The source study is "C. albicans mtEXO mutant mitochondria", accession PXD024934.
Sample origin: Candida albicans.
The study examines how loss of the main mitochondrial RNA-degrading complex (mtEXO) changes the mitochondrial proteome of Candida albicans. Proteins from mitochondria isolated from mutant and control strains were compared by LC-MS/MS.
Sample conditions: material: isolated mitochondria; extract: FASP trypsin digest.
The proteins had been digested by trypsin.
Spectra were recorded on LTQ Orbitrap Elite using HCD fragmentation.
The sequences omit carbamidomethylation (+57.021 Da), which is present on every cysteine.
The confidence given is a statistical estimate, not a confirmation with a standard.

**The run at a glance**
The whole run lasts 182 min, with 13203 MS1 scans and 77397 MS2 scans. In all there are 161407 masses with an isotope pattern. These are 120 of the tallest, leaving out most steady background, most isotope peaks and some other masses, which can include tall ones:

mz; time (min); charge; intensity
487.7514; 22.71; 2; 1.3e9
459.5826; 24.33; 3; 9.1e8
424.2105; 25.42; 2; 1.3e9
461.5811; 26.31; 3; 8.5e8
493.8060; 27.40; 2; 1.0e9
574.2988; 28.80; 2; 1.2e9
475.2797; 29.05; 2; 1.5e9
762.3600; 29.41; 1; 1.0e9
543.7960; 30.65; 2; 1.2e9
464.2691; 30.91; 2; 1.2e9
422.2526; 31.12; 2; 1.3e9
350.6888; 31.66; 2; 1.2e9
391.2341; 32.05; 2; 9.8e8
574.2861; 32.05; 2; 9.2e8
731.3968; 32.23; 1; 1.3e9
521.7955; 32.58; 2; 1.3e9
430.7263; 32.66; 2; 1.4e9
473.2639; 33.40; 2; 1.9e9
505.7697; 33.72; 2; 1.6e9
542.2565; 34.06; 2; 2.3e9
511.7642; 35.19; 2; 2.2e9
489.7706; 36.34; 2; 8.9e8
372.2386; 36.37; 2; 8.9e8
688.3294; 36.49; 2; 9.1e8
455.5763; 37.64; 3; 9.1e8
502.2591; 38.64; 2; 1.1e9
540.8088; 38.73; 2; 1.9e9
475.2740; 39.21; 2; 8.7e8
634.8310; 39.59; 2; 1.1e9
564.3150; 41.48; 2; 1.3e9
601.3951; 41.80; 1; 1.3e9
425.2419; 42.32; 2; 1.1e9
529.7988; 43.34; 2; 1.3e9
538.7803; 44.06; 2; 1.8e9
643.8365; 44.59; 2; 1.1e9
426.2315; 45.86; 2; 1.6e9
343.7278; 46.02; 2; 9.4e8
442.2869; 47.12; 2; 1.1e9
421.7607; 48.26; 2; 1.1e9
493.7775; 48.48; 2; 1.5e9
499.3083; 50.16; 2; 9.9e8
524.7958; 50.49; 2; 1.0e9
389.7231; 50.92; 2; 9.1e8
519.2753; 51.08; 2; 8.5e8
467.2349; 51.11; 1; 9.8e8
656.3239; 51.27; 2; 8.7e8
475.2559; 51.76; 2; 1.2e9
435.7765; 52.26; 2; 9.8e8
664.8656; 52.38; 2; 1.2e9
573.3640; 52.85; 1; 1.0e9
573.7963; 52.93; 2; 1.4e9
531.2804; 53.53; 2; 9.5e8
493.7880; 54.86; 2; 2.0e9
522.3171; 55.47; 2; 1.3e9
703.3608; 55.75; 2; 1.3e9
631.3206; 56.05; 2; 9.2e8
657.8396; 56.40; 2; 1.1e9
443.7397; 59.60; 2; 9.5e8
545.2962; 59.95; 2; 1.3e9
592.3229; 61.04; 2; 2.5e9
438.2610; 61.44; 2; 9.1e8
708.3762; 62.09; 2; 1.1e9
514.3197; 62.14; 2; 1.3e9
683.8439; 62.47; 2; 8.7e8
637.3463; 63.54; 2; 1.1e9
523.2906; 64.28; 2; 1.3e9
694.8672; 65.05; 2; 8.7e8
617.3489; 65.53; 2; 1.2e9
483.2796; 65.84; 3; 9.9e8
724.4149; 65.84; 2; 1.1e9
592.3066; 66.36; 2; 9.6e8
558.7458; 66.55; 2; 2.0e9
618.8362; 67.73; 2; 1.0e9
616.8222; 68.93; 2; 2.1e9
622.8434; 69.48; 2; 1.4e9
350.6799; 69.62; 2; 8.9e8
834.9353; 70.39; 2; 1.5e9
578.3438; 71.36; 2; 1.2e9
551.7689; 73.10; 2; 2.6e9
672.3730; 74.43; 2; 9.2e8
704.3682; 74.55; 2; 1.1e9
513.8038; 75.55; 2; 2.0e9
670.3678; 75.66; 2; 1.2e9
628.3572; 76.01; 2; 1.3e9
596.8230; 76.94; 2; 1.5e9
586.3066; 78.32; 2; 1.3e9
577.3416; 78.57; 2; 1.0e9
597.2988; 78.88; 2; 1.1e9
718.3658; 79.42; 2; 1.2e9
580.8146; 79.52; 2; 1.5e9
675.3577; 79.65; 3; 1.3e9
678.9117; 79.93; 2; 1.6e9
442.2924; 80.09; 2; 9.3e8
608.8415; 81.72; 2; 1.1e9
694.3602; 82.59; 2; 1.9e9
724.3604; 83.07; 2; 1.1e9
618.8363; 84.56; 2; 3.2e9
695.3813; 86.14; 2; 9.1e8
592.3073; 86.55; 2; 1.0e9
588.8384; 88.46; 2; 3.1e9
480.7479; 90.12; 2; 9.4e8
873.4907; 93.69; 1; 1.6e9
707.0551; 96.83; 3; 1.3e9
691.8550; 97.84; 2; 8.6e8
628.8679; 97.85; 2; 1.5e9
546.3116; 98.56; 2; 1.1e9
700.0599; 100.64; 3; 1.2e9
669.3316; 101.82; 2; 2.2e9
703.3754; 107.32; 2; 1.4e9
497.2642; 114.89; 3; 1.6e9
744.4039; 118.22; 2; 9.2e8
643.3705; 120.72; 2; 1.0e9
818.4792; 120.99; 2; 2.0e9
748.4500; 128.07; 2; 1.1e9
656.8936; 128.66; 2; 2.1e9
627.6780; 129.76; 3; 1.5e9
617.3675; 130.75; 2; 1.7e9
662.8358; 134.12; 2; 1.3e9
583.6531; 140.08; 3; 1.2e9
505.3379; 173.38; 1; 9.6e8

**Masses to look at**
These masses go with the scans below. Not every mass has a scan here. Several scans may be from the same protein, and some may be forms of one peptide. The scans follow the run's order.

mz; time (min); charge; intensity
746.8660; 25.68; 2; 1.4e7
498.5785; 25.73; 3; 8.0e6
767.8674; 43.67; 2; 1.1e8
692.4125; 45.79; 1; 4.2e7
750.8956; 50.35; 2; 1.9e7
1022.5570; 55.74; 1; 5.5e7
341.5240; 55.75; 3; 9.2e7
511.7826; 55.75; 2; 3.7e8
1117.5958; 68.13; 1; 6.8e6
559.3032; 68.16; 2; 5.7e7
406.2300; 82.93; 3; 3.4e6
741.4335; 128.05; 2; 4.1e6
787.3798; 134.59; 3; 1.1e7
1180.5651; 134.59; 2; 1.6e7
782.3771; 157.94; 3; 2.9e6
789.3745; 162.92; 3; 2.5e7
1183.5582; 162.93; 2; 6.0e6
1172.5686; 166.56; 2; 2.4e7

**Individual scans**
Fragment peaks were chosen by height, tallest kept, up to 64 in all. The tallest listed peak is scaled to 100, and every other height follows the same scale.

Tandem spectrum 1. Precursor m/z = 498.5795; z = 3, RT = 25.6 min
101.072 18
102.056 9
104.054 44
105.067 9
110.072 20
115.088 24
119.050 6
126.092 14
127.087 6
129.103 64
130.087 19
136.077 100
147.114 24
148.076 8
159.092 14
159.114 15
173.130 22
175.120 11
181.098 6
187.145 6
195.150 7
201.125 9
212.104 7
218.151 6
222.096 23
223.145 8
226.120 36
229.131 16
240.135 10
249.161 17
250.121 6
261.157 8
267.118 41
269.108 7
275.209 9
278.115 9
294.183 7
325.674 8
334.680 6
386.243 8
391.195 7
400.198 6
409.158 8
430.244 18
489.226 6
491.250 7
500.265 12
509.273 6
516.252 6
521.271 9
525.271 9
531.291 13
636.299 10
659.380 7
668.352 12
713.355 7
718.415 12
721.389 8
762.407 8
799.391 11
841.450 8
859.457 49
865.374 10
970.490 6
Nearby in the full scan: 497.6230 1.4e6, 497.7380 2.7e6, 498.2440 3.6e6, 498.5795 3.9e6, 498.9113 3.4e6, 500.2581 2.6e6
Explained peaks: 147.114 (y1); 275.209 (y2); 762.407 (y6); 859.457 (y7); 409.158 (b4); 129.103 (y1-H2O); 130.087 (y1-NH3); 386.243 (y3-NH3); 841.450 (y7-H2O); 970.490 (y8-NH3); 267.118 (a2); 212.104 (internal GGP); 278.115 (internal YGG); 713.355 (internal PTEEQK); 101.072 (imm. Q); 102.056 (imm. E); 104.054 (imm. M); 136.077 (imm. Y)
Suggested sequence: MYGGPQPTEEQKK picked at isotope +1 (prob. 0.90)
Protein: Uncharacterized protein (CAALFM_C106640CA, A0A1D8PDX1)

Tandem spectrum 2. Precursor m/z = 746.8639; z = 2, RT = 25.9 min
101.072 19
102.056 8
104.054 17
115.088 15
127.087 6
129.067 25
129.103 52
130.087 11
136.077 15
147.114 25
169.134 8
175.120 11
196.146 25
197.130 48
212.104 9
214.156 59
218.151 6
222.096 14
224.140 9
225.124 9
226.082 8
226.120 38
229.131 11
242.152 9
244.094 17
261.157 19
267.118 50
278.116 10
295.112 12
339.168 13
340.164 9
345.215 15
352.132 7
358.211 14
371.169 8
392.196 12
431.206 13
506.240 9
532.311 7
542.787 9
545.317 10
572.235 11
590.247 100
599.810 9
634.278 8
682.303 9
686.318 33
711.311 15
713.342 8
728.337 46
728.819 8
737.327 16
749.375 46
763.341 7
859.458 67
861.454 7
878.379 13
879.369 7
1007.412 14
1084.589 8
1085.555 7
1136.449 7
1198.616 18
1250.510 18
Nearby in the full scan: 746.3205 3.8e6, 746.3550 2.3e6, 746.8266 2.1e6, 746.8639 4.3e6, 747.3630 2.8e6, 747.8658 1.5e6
Explained peaks: 147.114 (y1); 532.311 (y4); 859.458 (y7); 542.787 (y9²⁺); 1198.616 (y11); 599.810 (y11²⁺); 295.112 (b2); 352.132 (b3); 634.278 (b6); 129.103 (y1-H2O); 130.087 (y1-NH3); 267.118 (a2); 212.104 (internal GGP); 278.116 (internal YGG); 340.164 (internal GGPQ); 682.303 (internal PQPTEE); 101.072 (imm. Q); 102.056 (imm. E); 104.054 (imm. M); 136.077 (imm. Y)
Suggested sequence: MYGGPQPTEEQKK (prob. 0.99)
Protein: Uncharacterized protein (CAALFM_C106640CA, A0A1D8PDX1)
Looks chimeric with: QINEEDEQNMNK (2+, m/z 746.32): 242.152 (b2); 261.157 (y2); 392.196 (y3); 506.240 (y4); 763.341 (y6); 1007.412 (y8); 1250.510 (y10)

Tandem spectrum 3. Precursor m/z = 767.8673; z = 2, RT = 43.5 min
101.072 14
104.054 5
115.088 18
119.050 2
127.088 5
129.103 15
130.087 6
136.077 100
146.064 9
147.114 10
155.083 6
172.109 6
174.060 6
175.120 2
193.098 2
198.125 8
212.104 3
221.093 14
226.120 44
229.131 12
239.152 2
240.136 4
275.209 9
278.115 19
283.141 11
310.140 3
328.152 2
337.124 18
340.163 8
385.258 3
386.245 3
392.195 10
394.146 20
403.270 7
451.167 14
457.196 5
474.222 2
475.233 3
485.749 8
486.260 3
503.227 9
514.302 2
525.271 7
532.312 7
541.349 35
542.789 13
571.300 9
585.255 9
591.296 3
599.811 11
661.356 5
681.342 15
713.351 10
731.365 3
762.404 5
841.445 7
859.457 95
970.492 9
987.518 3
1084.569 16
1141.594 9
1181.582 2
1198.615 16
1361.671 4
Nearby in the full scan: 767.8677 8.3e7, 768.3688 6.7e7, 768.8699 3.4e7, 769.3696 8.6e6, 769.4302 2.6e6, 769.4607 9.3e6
Against scan 2, this peptide measures about 42.01 Da heavier. The peaks in common include that scan's y1, y4, y7, y9²⁺, y11 and y11²⁺. Moved by the same mass: scan 2's b2 to 337.124, b3 to 394.146.
Explained peaks: 147.114 (y1); 275.209 (y2); 403.270 (y3); 532.312 (y4); 661.356 (y5); 762.404 (y6); 859.457 (y7); 987.518 (y8); 1084.569 (y9); 542.789 (y9²⁺); 1141.594 (y10); 571.300 (y10²⁺); 1198.615 (y11); 599.811 (y11²⁺); 1361.671 (y12); 681.342 (y12²⁺); 174.060 (b1); 337.124 (b2); 394.146 (b3); 451.167 (b4); 129.103 (y1-H2O); 130.087 (y1-NH3); 385.258 (y3-H2O); 386.245 (y3-NH3); 514.302 (y4-H2O); 841.445 (y7-H2O); 970.492 (y8-NH3); 485.749 (y8-NH3²⁺); 1181.582 (y11-NH3); 591.296 (y11-NH3²⁺); 146.064 (a1); 127.088 (internal GP-CO); 155.083 (internal GP); 193.098 (internal YG-CO); 198.125 (internal PQ-CO); 212.104 (internal GGP); 221.093 (internal YG); 226.120 (internal PQ); 278.115 (internal YGG); 283.141 (internal GPQ); 310.140 (internal PTE-H2O); 328.152 (internal PTE); 340.163 (internal GGPQ); 457.196 (internal PTEE); 585.255 (internal PTEEQ); 713.351 (internal PTEEQK); 101.072 (imm. Q); 104.054 (imm. M); 136.077 (imm. Y)
Suggested sequence: [Acetyl]-MYGGPQPTEEQKK (prob. 0.99)
Protein: Uncharacterized protein (CAALFM_C106640CA, A0A1D8PDX1)

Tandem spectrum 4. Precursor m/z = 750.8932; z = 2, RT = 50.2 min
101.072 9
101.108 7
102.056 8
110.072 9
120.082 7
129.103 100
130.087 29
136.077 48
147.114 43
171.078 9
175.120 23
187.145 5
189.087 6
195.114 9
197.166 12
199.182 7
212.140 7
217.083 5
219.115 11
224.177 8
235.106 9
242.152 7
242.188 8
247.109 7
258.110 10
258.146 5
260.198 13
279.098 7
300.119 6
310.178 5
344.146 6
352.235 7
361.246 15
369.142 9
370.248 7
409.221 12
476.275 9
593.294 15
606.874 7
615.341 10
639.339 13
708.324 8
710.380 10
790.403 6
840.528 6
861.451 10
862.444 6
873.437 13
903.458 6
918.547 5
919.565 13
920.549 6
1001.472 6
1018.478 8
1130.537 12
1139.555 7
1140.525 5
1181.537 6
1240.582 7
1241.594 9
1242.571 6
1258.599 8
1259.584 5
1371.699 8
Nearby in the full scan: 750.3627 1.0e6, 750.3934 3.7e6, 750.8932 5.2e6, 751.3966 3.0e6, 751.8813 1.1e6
Explained peaks: 147.114 (y1); 260.198 (y2); 361.246 (y3); 476.275 (y4); 639.339 (y5); 710.380 (y6); 873.437 (y7); 1130.537 (y9); 1258.599 (y10); 1371.699 (y11); 242.188 (b2); 370.248 (b3); 790.403 (b6); 861.451 (b7); 1139.555 (b9); 1240.582 (b10); 129.103 (y1-H2O); 130.087 (y1-NH3); 1241.594 (y10-NH3); 224.177 (b2-H2O); 352.235 (b3-H2O); 101.108 (a1); 101.072 (imm. Q); 102.056 (imm. E); 136.077 (imm. Y)
Suggested sequence: KLQEQYAYDTLK picked at isotope +1 (prob. 0.99)
Protein: Uncharacterized protein (CAALFM_C106640CA, A0A1D8PDX1)

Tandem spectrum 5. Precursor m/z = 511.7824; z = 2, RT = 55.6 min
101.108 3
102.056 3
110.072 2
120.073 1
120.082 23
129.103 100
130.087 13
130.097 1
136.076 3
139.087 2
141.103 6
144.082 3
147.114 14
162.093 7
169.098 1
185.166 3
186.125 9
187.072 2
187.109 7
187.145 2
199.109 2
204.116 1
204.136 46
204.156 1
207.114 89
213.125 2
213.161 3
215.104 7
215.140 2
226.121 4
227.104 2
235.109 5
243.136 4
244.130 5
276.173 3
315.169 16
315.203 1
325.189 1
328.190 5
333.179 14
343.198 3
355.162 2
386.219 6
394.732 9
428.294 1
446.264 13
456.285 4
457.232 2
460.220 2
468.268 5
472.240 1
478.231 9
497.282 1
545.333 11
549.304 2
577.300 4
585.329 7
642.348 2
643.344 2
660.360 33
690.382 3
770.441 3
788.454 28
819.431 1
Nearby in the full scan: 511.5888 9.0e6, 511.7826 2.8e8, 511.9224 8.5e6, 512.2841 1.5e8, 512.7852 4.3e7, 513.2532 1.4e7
Explained peaks: 147.114 (y1); 204.136 (y2); 333.179 (y3); 446.264 (y4); 545.333 (y5); 660.360 (y6); 788.454 (y7); 394.732 (y7²⁺); 468.268 (y8²⁺); 235.109 (b2); 478.231 (b4); 577.300 (b5); 690.382 (b6); 819.431 (b7); 129.103 (y1-H2O); 130.087 (y1-NH3); 186.125 (y2-H2O); 187.109 (y2-NH3); 315.169 (y3-H2O); 642.348 (y6-H2O); 770.441 (y7-H2O); 386.219 (y7-NH3²⁺); 460.220 (b4-H2O); 207.114 (a2); 549.304 (a5); 185.166 (internal VL-CO); 187.072 (internal EG); 213.161 (internal VL); 215.104 (internal DV); 215.140 (internal LE-CO); 243.136 (internal LE); 244.130 (internal KD); 276.173 (internal FK); 328.190 (internal DVL); 343.198 (internal KDV); 456.285 (internal KDVL); 457.232 (internal DVLE); 101.108 (imm. K); 102.056 (imm. E); 120.082 (imm. F)
Suggested sequence: SFKDVLEGK (prob. 0.99)
Protein: ATP synthase subunit beta (ATP2, A0A1D8PKZ9)

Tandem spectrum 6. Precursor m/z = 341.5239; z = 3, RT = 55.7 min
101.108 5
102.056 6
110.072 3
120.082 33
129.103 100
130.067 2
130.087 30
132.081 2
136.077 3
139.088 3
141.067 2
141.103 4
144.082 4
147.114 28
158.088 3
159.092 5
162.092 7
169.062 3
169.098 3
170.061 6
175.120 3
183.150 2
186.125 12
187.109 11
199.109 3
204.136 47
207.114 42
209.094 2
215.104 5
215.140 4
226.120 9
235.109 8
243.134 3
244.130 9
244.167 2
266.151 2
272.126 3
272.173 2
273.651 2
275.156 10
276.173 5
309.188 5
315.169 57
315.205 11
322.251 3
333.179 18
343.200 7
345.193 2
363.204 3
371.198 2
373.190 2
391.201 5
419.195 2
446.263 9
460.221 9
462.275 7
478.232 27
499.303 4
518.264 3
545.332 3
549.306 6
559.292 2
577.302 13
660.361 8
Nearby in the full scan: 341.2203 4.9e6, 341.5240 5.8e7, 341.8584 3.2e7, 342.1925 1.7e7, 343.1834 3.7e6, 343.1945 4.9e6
Same neutral mass as scan 5, at another charge and at about the same time. Recurring here: scan 5's b4, b5, y1, y2, y3, y4, y5 and y6.
Explained peaks: 147.114 (y1); 204.136 (y2); 333.179 (y3); 446.263 (y4); 545.332 (y5); 660.361 (y6); 235.109 (b2); 363.204 (b3); 478.232 (b4); 577.302 (b5); 129.103 (y1-H2O); 130.087 (y1-NH3); 186.125 (y2-H2O); 187.109 (y2-NH3); 315.169 (y3-H2O); 158.088 (y3-H2O²⁺); 345.193 (b3-H2O); 460.221 (b4-H2O); 559.292 (b5-H2O); 207.114 (a2); 549.306 (a5); 215.104 (internal DV); 215.140 (internal LE-CO); 243.134 (internal LE); 244.130 (internal KD); 276.173 (internal FK); 343.200 (internal KDV); 391.201 (internal FKD); 101.108 (imm. K); 102.056 (imm. E); 120.082 (imm. F)
Suggested sequence: SFKDVLEGK (prob. 0.99)
Protein: ATP synthase subunit beta (ATP2, A0A1D8PKZ9)

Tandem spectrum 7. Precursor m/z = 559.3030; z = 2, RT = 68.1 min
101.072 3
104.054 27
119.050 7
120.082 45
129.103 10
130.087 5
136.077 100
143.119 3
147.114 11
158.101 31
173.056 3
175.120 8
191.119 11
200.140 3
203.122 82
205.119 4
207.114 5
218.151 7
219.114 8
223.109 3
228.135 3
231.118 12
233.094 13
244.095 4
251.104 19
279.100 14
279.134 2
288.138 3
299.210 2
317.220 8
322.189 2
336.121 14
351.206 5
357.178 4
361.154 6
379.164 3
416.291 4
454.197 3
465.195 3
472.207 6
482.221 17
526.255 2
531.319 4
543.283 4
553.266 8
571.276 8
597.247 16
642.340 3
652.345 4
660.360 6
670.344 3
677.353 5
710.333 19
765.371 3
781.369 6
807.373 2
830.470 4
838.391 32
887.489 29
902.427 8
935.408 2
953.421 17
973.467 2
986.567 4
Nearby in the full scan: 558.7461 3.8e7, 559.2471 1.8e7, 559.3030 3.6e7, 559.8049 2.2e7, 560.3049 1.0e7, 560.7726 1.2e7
Explained peaks: 147.114 (y1); 218.151 (y2); 317.220 (y3); 416.291 (y4); 531.319 (y5); 660.360 (y6); 830.470 (y8); 887.489 (y9); 986.567 (y10); 231.118 (b2); 288.138 (b3); 129.103 (y1-H2O); 130.087 (y1-NH3); 200.140 (y2-H2O); 299.210 (y3-H2O); 203.122 (a2); 228.135 (internal GGI); 357.178 (internal GGIE); 104.054 (imm. M)
Suggested sequence: MVGGIEDVVAK (prob. 0.99)
Protein: ATP synthase subunit beta (ATP2, A0A1D8PKZ9)

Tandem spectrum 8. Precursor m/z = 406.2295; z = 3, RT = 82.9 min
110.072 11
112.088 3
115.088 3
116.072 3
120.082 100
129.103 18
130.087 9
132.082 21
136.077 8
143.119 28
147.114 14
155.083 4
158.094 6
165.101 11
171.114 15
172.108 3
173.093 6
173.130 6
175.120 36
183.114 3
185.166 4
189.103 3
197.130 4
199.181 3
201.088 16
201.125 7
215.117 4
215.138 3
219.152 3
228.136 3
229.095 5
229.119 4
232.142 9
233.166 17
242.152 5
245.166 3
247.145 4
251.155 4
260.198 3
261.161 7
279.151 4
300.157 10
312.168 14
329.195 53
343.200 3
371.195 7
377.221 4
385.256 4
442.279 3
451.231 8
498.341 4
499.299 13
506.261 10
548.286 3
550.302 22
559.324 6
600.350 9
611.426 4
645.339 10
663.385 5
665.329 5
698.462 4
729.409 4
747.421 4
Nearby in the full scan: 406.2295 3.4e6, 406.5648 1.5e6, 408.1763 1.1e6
Explained peaks: 175.120 (y1); 232.142 (y2); 329.195 (y3); 165.101 (y3²⁺); 442.279 (y4); 499.299 (y5); 600.350 (y6); 747.421 (y7); 171.114 (b2); 242.152 (b3); 371.195 (b4); 158.094 (y1-NH3); 215.117 (y2-NH3); 312.168 (y3-NH3); 729.409 (y7-H2O); 143.119 (a2); 343.200 (a4); 155.083 (internal PG); 173.093 (internal AE-CO); 201.088 (internal AE); 201.125 (internal EV-CO); 219.152 (internal VF-CO); 229.119 (internal EV); 247.145 (internal VF); 300.157 (internal VAE); 112.088 (imm. R-NH3); 120.082 (imm. F)
Suggested sequence: AVAEVFTGIPGR (prob. 0.99)
Protein: ATP synthase subunit beta (ATP2, A0A1D8PKZ9)

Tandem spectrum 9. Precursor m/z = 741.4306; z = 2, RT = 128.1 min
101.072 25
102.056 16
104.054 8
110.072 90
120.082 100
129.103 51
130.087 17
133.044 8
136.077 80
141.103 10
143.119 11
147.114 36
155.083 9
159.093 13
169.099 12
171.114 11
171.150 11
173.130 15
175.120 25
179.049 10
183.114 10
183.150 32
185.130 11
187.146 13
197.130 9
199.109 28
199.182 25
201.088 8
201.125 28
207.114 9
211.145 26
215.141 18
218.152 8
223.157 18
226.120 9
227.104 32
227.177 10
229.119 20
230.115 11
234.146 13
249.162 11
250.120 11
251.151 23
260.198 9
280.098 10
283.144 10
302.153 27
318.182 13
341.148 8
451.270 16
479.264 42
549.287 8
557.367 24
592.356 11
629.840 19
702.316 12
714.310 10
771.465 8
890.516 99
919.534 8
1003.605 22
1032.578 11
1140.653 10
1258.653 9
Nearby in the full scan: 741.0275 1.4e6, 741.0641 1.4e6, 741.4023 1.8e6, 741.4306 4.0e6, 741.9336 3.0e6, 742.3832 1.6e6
Explained peaks: 175.120 (y1); 890.516 (y8); 1003.605 (y9); 1140.653 (y10); 229.119 (b2); 479.264 (b4); 592.356 (b5); 201.125 (a2); 451.270 (a4); 110.072 (imm. H); 136.077 (imm. Y)
Suggested sequence: DILHLPAYTILGR (prob. 0.70); none of these (prob. 0.30)
Protein: Zinc finger PHD-type domain-containing protein (CAALFM_C502620CA, Q5AGA2), if the peptide is right

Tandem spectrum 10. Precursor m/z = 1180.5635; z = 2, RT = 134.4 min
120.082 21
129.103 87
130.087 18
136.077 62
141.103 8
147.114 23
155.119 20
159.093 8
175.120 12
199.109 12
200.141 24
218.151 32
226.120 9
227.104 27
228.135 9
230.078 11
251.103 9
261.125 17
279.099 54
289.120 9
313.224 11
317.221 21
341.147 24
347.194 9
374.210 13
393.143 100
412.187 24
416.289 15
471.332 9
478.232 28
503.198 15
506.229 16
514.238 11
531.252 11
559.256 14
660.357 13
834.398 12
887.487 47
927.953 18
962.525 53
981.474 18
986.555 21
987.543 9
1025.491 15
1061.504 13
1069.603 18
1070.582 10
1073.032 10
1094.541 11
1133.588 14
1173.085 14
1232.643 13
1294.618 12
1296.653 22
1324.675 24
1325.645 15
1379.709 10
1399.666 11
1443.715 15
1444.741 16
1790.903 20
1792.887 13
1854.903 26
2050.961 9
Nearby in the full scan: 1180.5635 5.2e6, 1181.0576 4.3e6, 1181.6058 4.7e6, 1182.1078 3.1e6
Relative to scan 7, the neutral mass is about 1242.52 Da heavier. Recurring here: that scan's y1, y2, y3, y4, y6, y9 and y10.
Explained peaks: 147.114 (y1); 218.151 (y2); 317.221 (y3); 416.289 (y4); 660.357 (y6); 887.487 (y9); 986.555 (y10); 1133.588 (y11); 1296.653 (y12); 1443.715 (y13); 1854.903 (y17); 927.953 (y17²⁺); 279.099 (b2); 393.143 (b3); 506.229 (b4); 129.103 (y1-H2O); 130.087 (y1-NH3); 200.141 (y2-H2O); 1790.903 (y17-CH4SO); 251.103 (a2); 478.232 (a4); 199.109 (internal PE-CO); 227.104 (internal PE); 228.135 (internal NL); 230.078 (internal DN); 341.147 (internal PEN); 412.187 (internal PENA); 559.256 (internal PENAF); 120.082 (imm. F); 136.077 (imm. Y)
Suggested sequence: YDNLPENAFYM[Oxidation]VGGIEDVVAK (prob. 0.99)
Protein: ATP synthase subunit beta (ATP2, A0A1D8PKZ9)

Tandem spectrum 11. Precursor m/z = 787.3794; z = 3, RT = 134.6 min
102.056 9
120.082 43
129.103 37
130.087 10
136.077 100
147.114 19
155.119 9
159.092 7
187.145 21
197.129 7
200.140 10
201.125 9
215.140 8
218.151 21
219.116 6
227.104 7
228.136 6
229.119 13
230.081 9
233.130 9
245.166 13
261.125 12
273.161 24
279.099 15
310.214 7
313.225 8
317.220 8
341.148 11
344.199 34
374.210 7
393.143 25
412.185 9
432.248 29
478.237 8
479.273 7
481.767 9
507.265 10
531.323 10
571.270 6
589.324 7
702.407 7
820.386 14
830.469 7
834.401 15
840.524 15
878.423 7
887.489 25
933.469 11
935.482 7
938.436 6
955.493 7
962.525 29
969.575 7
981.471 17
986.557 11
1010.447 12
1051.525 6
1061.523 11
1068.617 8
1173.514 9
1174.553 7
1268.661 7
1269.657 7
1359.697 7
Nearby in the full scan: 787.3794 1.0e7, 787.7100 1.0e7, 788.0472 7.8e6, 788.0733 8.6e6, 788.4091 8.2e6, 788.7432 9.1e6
Same neutral mass as scan 10, at another charge and at about the same time. Recurring here: that scan's b2, b3, y1, y2, y3, y9 and y10.
Explained peaks: 147.114 (y1); 218.151 (y2); 317.220 (y3); 830.469 (y8); 887.489 (y9); 986.557 (y10); 279.099 (b2); 393.143 (b3); 129.103 (y1-H2O); 130.087 (y1-NH3); 200.140 (y2-H2O); 201.125 (y2-NH3); 228.136 (internal GGI); 341.148 (internal PEN); 412.185 (internal PENA); 102.056 (imm. E); 120.082 (imm. F); 136.077 (imm. Y)
Suggested sequence: YDNLPENAFYM[Oxidation]VGGIEDVVAK (prob. 0.90)
Protein: ATP synthase subunit beta (ATP2, A0A1D8PKZ9)
Looks chimeric with: TIGGALQISDNSELR (2+, m/z 787.42): 215.140 (b2); 820.386 (y7); 933.469 (y8); 1061.523 (y9); 1359.697 (y13)

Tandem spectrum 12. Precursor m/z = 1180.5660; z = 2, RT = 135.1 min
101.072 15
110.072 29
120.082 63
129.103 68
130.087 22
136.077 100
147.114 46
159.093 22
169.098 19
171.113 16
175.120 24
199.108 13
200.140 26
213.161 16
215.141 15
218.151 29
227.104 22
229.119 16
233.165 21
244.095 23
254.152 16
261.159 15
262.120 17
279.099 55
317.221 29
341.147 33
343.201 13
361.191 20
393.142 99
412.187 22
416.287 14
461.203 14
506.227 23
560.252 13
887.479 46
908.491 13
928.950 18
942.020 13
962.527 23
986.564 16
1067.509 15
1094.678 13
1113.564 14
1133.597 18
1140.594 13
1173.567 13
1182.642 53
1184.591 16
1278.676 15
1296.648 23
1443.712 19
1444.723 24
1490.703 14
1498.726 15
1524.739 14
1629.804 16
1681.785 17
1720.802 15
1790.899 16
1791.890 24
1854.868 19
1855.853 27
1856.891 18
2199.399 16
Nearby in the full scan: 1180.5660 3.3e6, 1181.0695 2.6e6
The same neutral mass as scan 11, in a different charge state and at about the same time. Shared peaks include that scan's b2, b3, y1, y2, y3, y9 and y10.
Explained peaks: 147.114 (y1); 218.151 (y2); 317.221 (y3); 416.287 (y4); 887.479 (y9); 986.564 (y10); 1133.597 (y11); 1296.648 (y12); 1443.712 (y13); 1854.868 (y17); 279.099 (b2); 393.142 (b3); 506.227 (b4); 129.103 (y1-H2O); 130.087 (y1-NH3); 200.140 (y2-H2O); 1790.899 (y17-CH4SO); 341.147 (internal PEN); 412.187 (internal PENA); 120.082 (imm. F); 136.077 (imm. Y); 1444.723 (y13 iso1); 1791.890 (y17-CH4SO iso1)
Suggested sequence: YDNLPENAFYM[Oxidation]VGGIEDVVAK (prob. 0.99)
Protein: ATP synthase subunit beta (ATP2, A0A1D8PKZ9)

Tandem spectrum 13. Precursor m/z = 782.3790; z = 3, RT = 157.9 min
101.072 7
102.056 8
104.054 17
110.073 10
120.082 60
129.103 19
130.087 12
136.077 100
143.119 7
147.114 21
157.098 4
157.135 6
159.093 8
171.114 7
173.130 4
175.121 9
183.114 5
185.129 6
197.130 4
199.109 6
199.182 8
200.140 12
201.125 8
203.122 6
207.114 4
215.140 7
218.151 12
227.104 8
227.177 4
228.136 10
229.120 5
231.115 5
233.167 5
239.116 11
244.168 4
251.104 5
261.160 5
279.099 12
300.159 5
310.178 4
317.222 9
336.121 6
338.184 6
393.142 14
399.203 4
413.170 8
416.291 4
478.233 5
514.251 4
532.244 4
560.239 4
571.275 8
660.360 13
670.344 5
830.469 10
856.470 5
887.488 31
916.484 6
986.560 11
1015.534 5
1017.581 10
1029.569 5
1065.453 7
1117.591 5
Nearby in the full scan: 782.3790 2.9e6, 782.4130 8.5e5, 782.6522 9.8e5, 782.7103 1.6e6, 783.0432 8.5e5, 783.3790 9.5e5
Compared with scan 10, this peptide measures about 15.00 Da lighter. Recurring here: scan 10's b3, y1, y2, y3, y4, y6, y9 and y10.
Explained peaks: 147.114 (y1); 218.151 (y2); 317.222 (y3); 416.291 (y4); 660.360 (y6); 830.469 (y8); 887.488 (y9); 986.560 (y10); 1117.591 (y11); 279.099 (b2); 393.142 (b3); 1065.453 (b9); 129.103 (y1-H2O); 130.087 (y1-NH3); 200.140 (y2-H2O); 201.125 (y2-NH3); 251.104 (a2); 143.119 (internal GI-CO); 157.098 (internal VG); 171.114 (internal GI); 199.109 (internal PE-CO); 203.122 (internal MV-CO); 227.104 (internal PE); 228.136 (internal NL); 231.115 (internal MV); 300.159 (internal GIE); 413.170 (internal PEN[Deamidated]A); 560.239 (internal PEN[Deamidated]AF); 102.056 (imm. E); 104.054 (imm. M); 120.082 (imm. F); 136.077 (imm. Y)
Suggested sequence: YDNLPEN[Deamidated]AFYMVGGIEDVVAK (prob. 0.60); YDNLPENAFYMVGGIEDVVAK picked at isotope +1 (prob. 0.30)
Protein: ATP synthase subunit beta (ATP2, A0A1D8PKZ9)

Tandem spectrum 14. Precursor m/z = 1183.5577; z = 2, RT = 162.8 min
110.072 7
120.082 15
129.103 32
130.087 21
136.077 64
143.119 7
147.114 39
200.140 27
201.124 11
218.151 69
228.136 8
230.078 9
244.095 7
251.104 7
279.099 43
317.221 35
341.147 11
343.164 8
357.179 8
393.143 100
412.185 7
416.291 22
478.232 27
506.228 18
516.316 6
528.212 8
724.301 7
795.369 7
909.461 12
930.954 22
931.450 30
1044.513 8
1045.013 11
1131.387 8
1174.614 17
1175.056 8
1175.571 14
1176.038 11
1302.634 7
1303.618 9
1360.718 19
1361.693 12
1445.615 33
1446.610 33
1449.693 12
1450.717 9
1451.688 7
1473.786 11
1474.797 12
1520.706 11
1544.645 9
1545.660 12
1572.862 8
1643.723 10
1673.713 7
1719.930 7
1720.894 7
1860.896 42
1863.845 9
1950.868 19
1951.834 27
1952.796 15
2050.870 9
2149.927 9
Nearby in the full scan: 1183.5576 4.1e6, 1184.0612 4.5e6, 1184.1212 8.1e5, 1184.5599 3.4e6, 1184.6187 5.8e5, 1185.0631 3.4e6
Against scan 12, this peptide measures about 5.98 Da heavier. Shared peaks include scan 12's b2, b3, b4, y1, y2, y3 and y4. Moved by the same mass: scan 12's y12 to 1302.634.
Explained peaks: 147.114 (y1); 218.151 (y2); 317.221 (y3); 416.291 (y4); 1302.634 (y12); 1860.896 (y17); 930.954 (y17²⁺); 1044.513 (y19²⁺); 279.099 (b2); 393.143 (b3); 506.228 (b4); 129.103 (y1-H2O); 130.087 (y1-NH3); 200.140 (y2-H2O); 201.124 (y2-NH3); 251.104 (a2); 478.232 (a4); 1175.056 (precursor-NH3²⁺); 228.136 (internal NL); 230.078 (internal DN); 244.095 (internal EN); 341.147 (internal PEN); 343.164 (internal DNL); 412.185 (internal PENA); 120.082 (imm. F); 136.077 (imm. Y); 931.450 (y17²⁺ iso1); 1045.013 (y19²⁺ iso1)
Suggested sequence: YDNLPENAFYMVGGIEDVVAK with a sodium ion in place of a proton (+21.982 Da); the site is not settled (prob. 0.90)
Protein: ATP synthase subunit beta (ATP2, A0A1D8PKZ9)

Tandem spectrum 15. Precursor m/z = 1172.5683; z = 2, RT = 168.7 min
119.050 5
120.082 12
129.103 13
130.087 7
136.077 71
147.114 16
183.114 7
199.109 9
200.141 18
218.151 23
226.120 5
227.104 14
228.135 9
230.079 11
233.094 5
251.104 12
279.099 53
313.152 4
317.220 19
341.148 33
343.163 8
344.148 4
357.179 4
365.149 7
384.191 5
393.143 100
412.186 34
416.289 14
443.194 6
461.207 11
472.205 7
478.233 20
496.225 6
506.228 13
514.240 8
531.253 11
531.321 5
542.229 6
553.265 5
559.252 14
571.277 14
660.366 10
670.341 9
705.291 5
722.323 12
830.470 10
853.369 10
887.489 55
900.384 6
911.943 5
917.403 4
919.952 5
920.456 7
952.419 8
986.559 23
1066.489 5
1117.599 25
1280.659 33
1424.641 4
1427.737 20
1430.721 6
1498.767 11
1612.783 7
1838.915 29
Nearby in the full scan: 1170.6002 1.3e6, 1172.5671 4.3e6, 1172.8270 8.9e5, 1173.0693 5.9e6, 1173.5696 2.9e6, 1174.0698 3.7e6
Against scan 10, the neutral mass is about 15.99 Da lighter. Shared peaks include that scan's b4, y1, y2, y3, y4, y6, y9 and y10. Moved by the same mass, divided by the ion's charge: that scan's y11 to 1117.599, y12 to 1280.659, y13 to 1427.737, y17 to 1838.915, y17²⁺ to 919.952.
Explained peaks: 147.114 (y1); 218.151 (y2); 317.220 (y3); 416.289 (y4); 531.321 (y5); 660.366 (y6); 830.470 (y8); 887.489 (y9); 986.559 (y10); 1117.599 (y11); 1280.659 (y12); 1427.737 (y13); 1498.767 (y14); 1838.915 (y17); 919.952 (y17²⁺); 279.099 (b2); 393.143 (b3); 506.228 (b4); 917.403 (b8); 129.103 (y1-H2O); 130.087 (y1-NH3); 200.141 (y2-H2O); 900.384 (b8-NH3); 251.104 (a2); 365.149 (a3); 478.233 (a4); 199.109 (internal PE-CO); 227.104 (internal PE); 228.135 (internal NL); 230.079 (internal DN); 341.148 (internal PEN); 343.163 (internal DNL); 344.148 (internal EDV); 357.179 (internal GGIE); 412.186 (internal PENA); 496.225 (internal NAFY); 559.252 (internal PENAF); 722.323 (internal PENAFY); 120.082 (imm. F); 136.077 (imm. Y); 920.456 (y17²⁺ iso1)
Suggested sequence: YDNLPENAFYMVGGIEDVVAK (prob. 0.99)
Protein: ATP synthase subunit beta (ATP2, A0A1D8PKZ9)

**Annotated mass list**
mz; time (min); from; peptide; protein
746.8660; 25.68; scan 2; MYGGPQPTEEQKK; Uncharacterized protein (A0A1D8PDX1)
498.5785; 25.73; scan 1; MYGGPQPTEEQKK picked at isotope +1; Uncharacterized protein (A0A1D8PDX1)
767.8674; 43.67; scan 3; [Acetyl]-MYGGPQPTEEQKK; Uncharacterized protein (A0A1D8PDX1)
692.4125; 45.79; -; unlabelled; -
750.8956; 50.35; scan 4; KLQEQYAYDTLK picked at isotope +1; Uncharacterized protein (A0A1D8PDX1)
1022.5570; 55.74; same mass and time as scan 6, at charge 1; SFKDVLEGK; ATP2
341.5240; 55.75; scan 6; SFKDVLEGK; ATP2
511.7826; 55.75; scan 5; SFKDVLEGK; ATP2
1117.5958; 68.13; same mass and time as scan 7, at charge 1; MVGGIEDVVAK; ATP2
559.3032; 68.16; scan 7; MVGGIEDVVAK; ATP2
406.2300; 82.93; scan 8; AVAEVFTGIPGR; ATP2
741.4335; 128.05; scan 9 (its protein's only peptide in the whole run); DILHLPAYTILGR (uncertain); Zinc finger PHD-type domain-containing protein (Q5AGA2), if the peptide is right (rests on one peptide)
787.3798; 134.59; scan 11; YDNLPENAFYM[Oxidation]VGGIEDVVAK; ATP2
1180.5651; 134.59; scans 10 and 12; YDNLPENAFYM[Oxidation]VGGIEDVVAK; ATP2
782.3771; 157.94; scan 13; YDNLPEN[Deamidated]AFYMVGGIEDVVAK (uncertain); ATP2
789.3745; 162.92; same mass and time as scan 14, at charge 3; YDNLPENAFYMVGGIEDVVAK with a sodium ion in place of a proton (+21.982 Da); the site is not settled; ATP2
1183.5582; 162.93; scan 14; YDNLPENAFYMVGGIEDVVAK + a sodium ion in place of a proton (+21.982 Da) (site open); ATP2
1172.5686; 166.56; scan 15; YDNLPENAFYMVGGIEDVVAK; ATP2

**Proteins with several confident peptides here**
- Scans 1, 2, 3 and 4: 2 peptides of Uncharacterized protein (CAALFM_C106640CA, A0A1D8PDX1). These scans cover residues 1-24 of its 47 residues.
- Scans 5, 6, 7, 8, 10, 11, 12, 13, 14 and 15: 4 peptides of ATP synthase subunit beta (ATP2, A0A1D8PKZ9). These scans cover residues 445-456 and 466-495 of its 504 residues.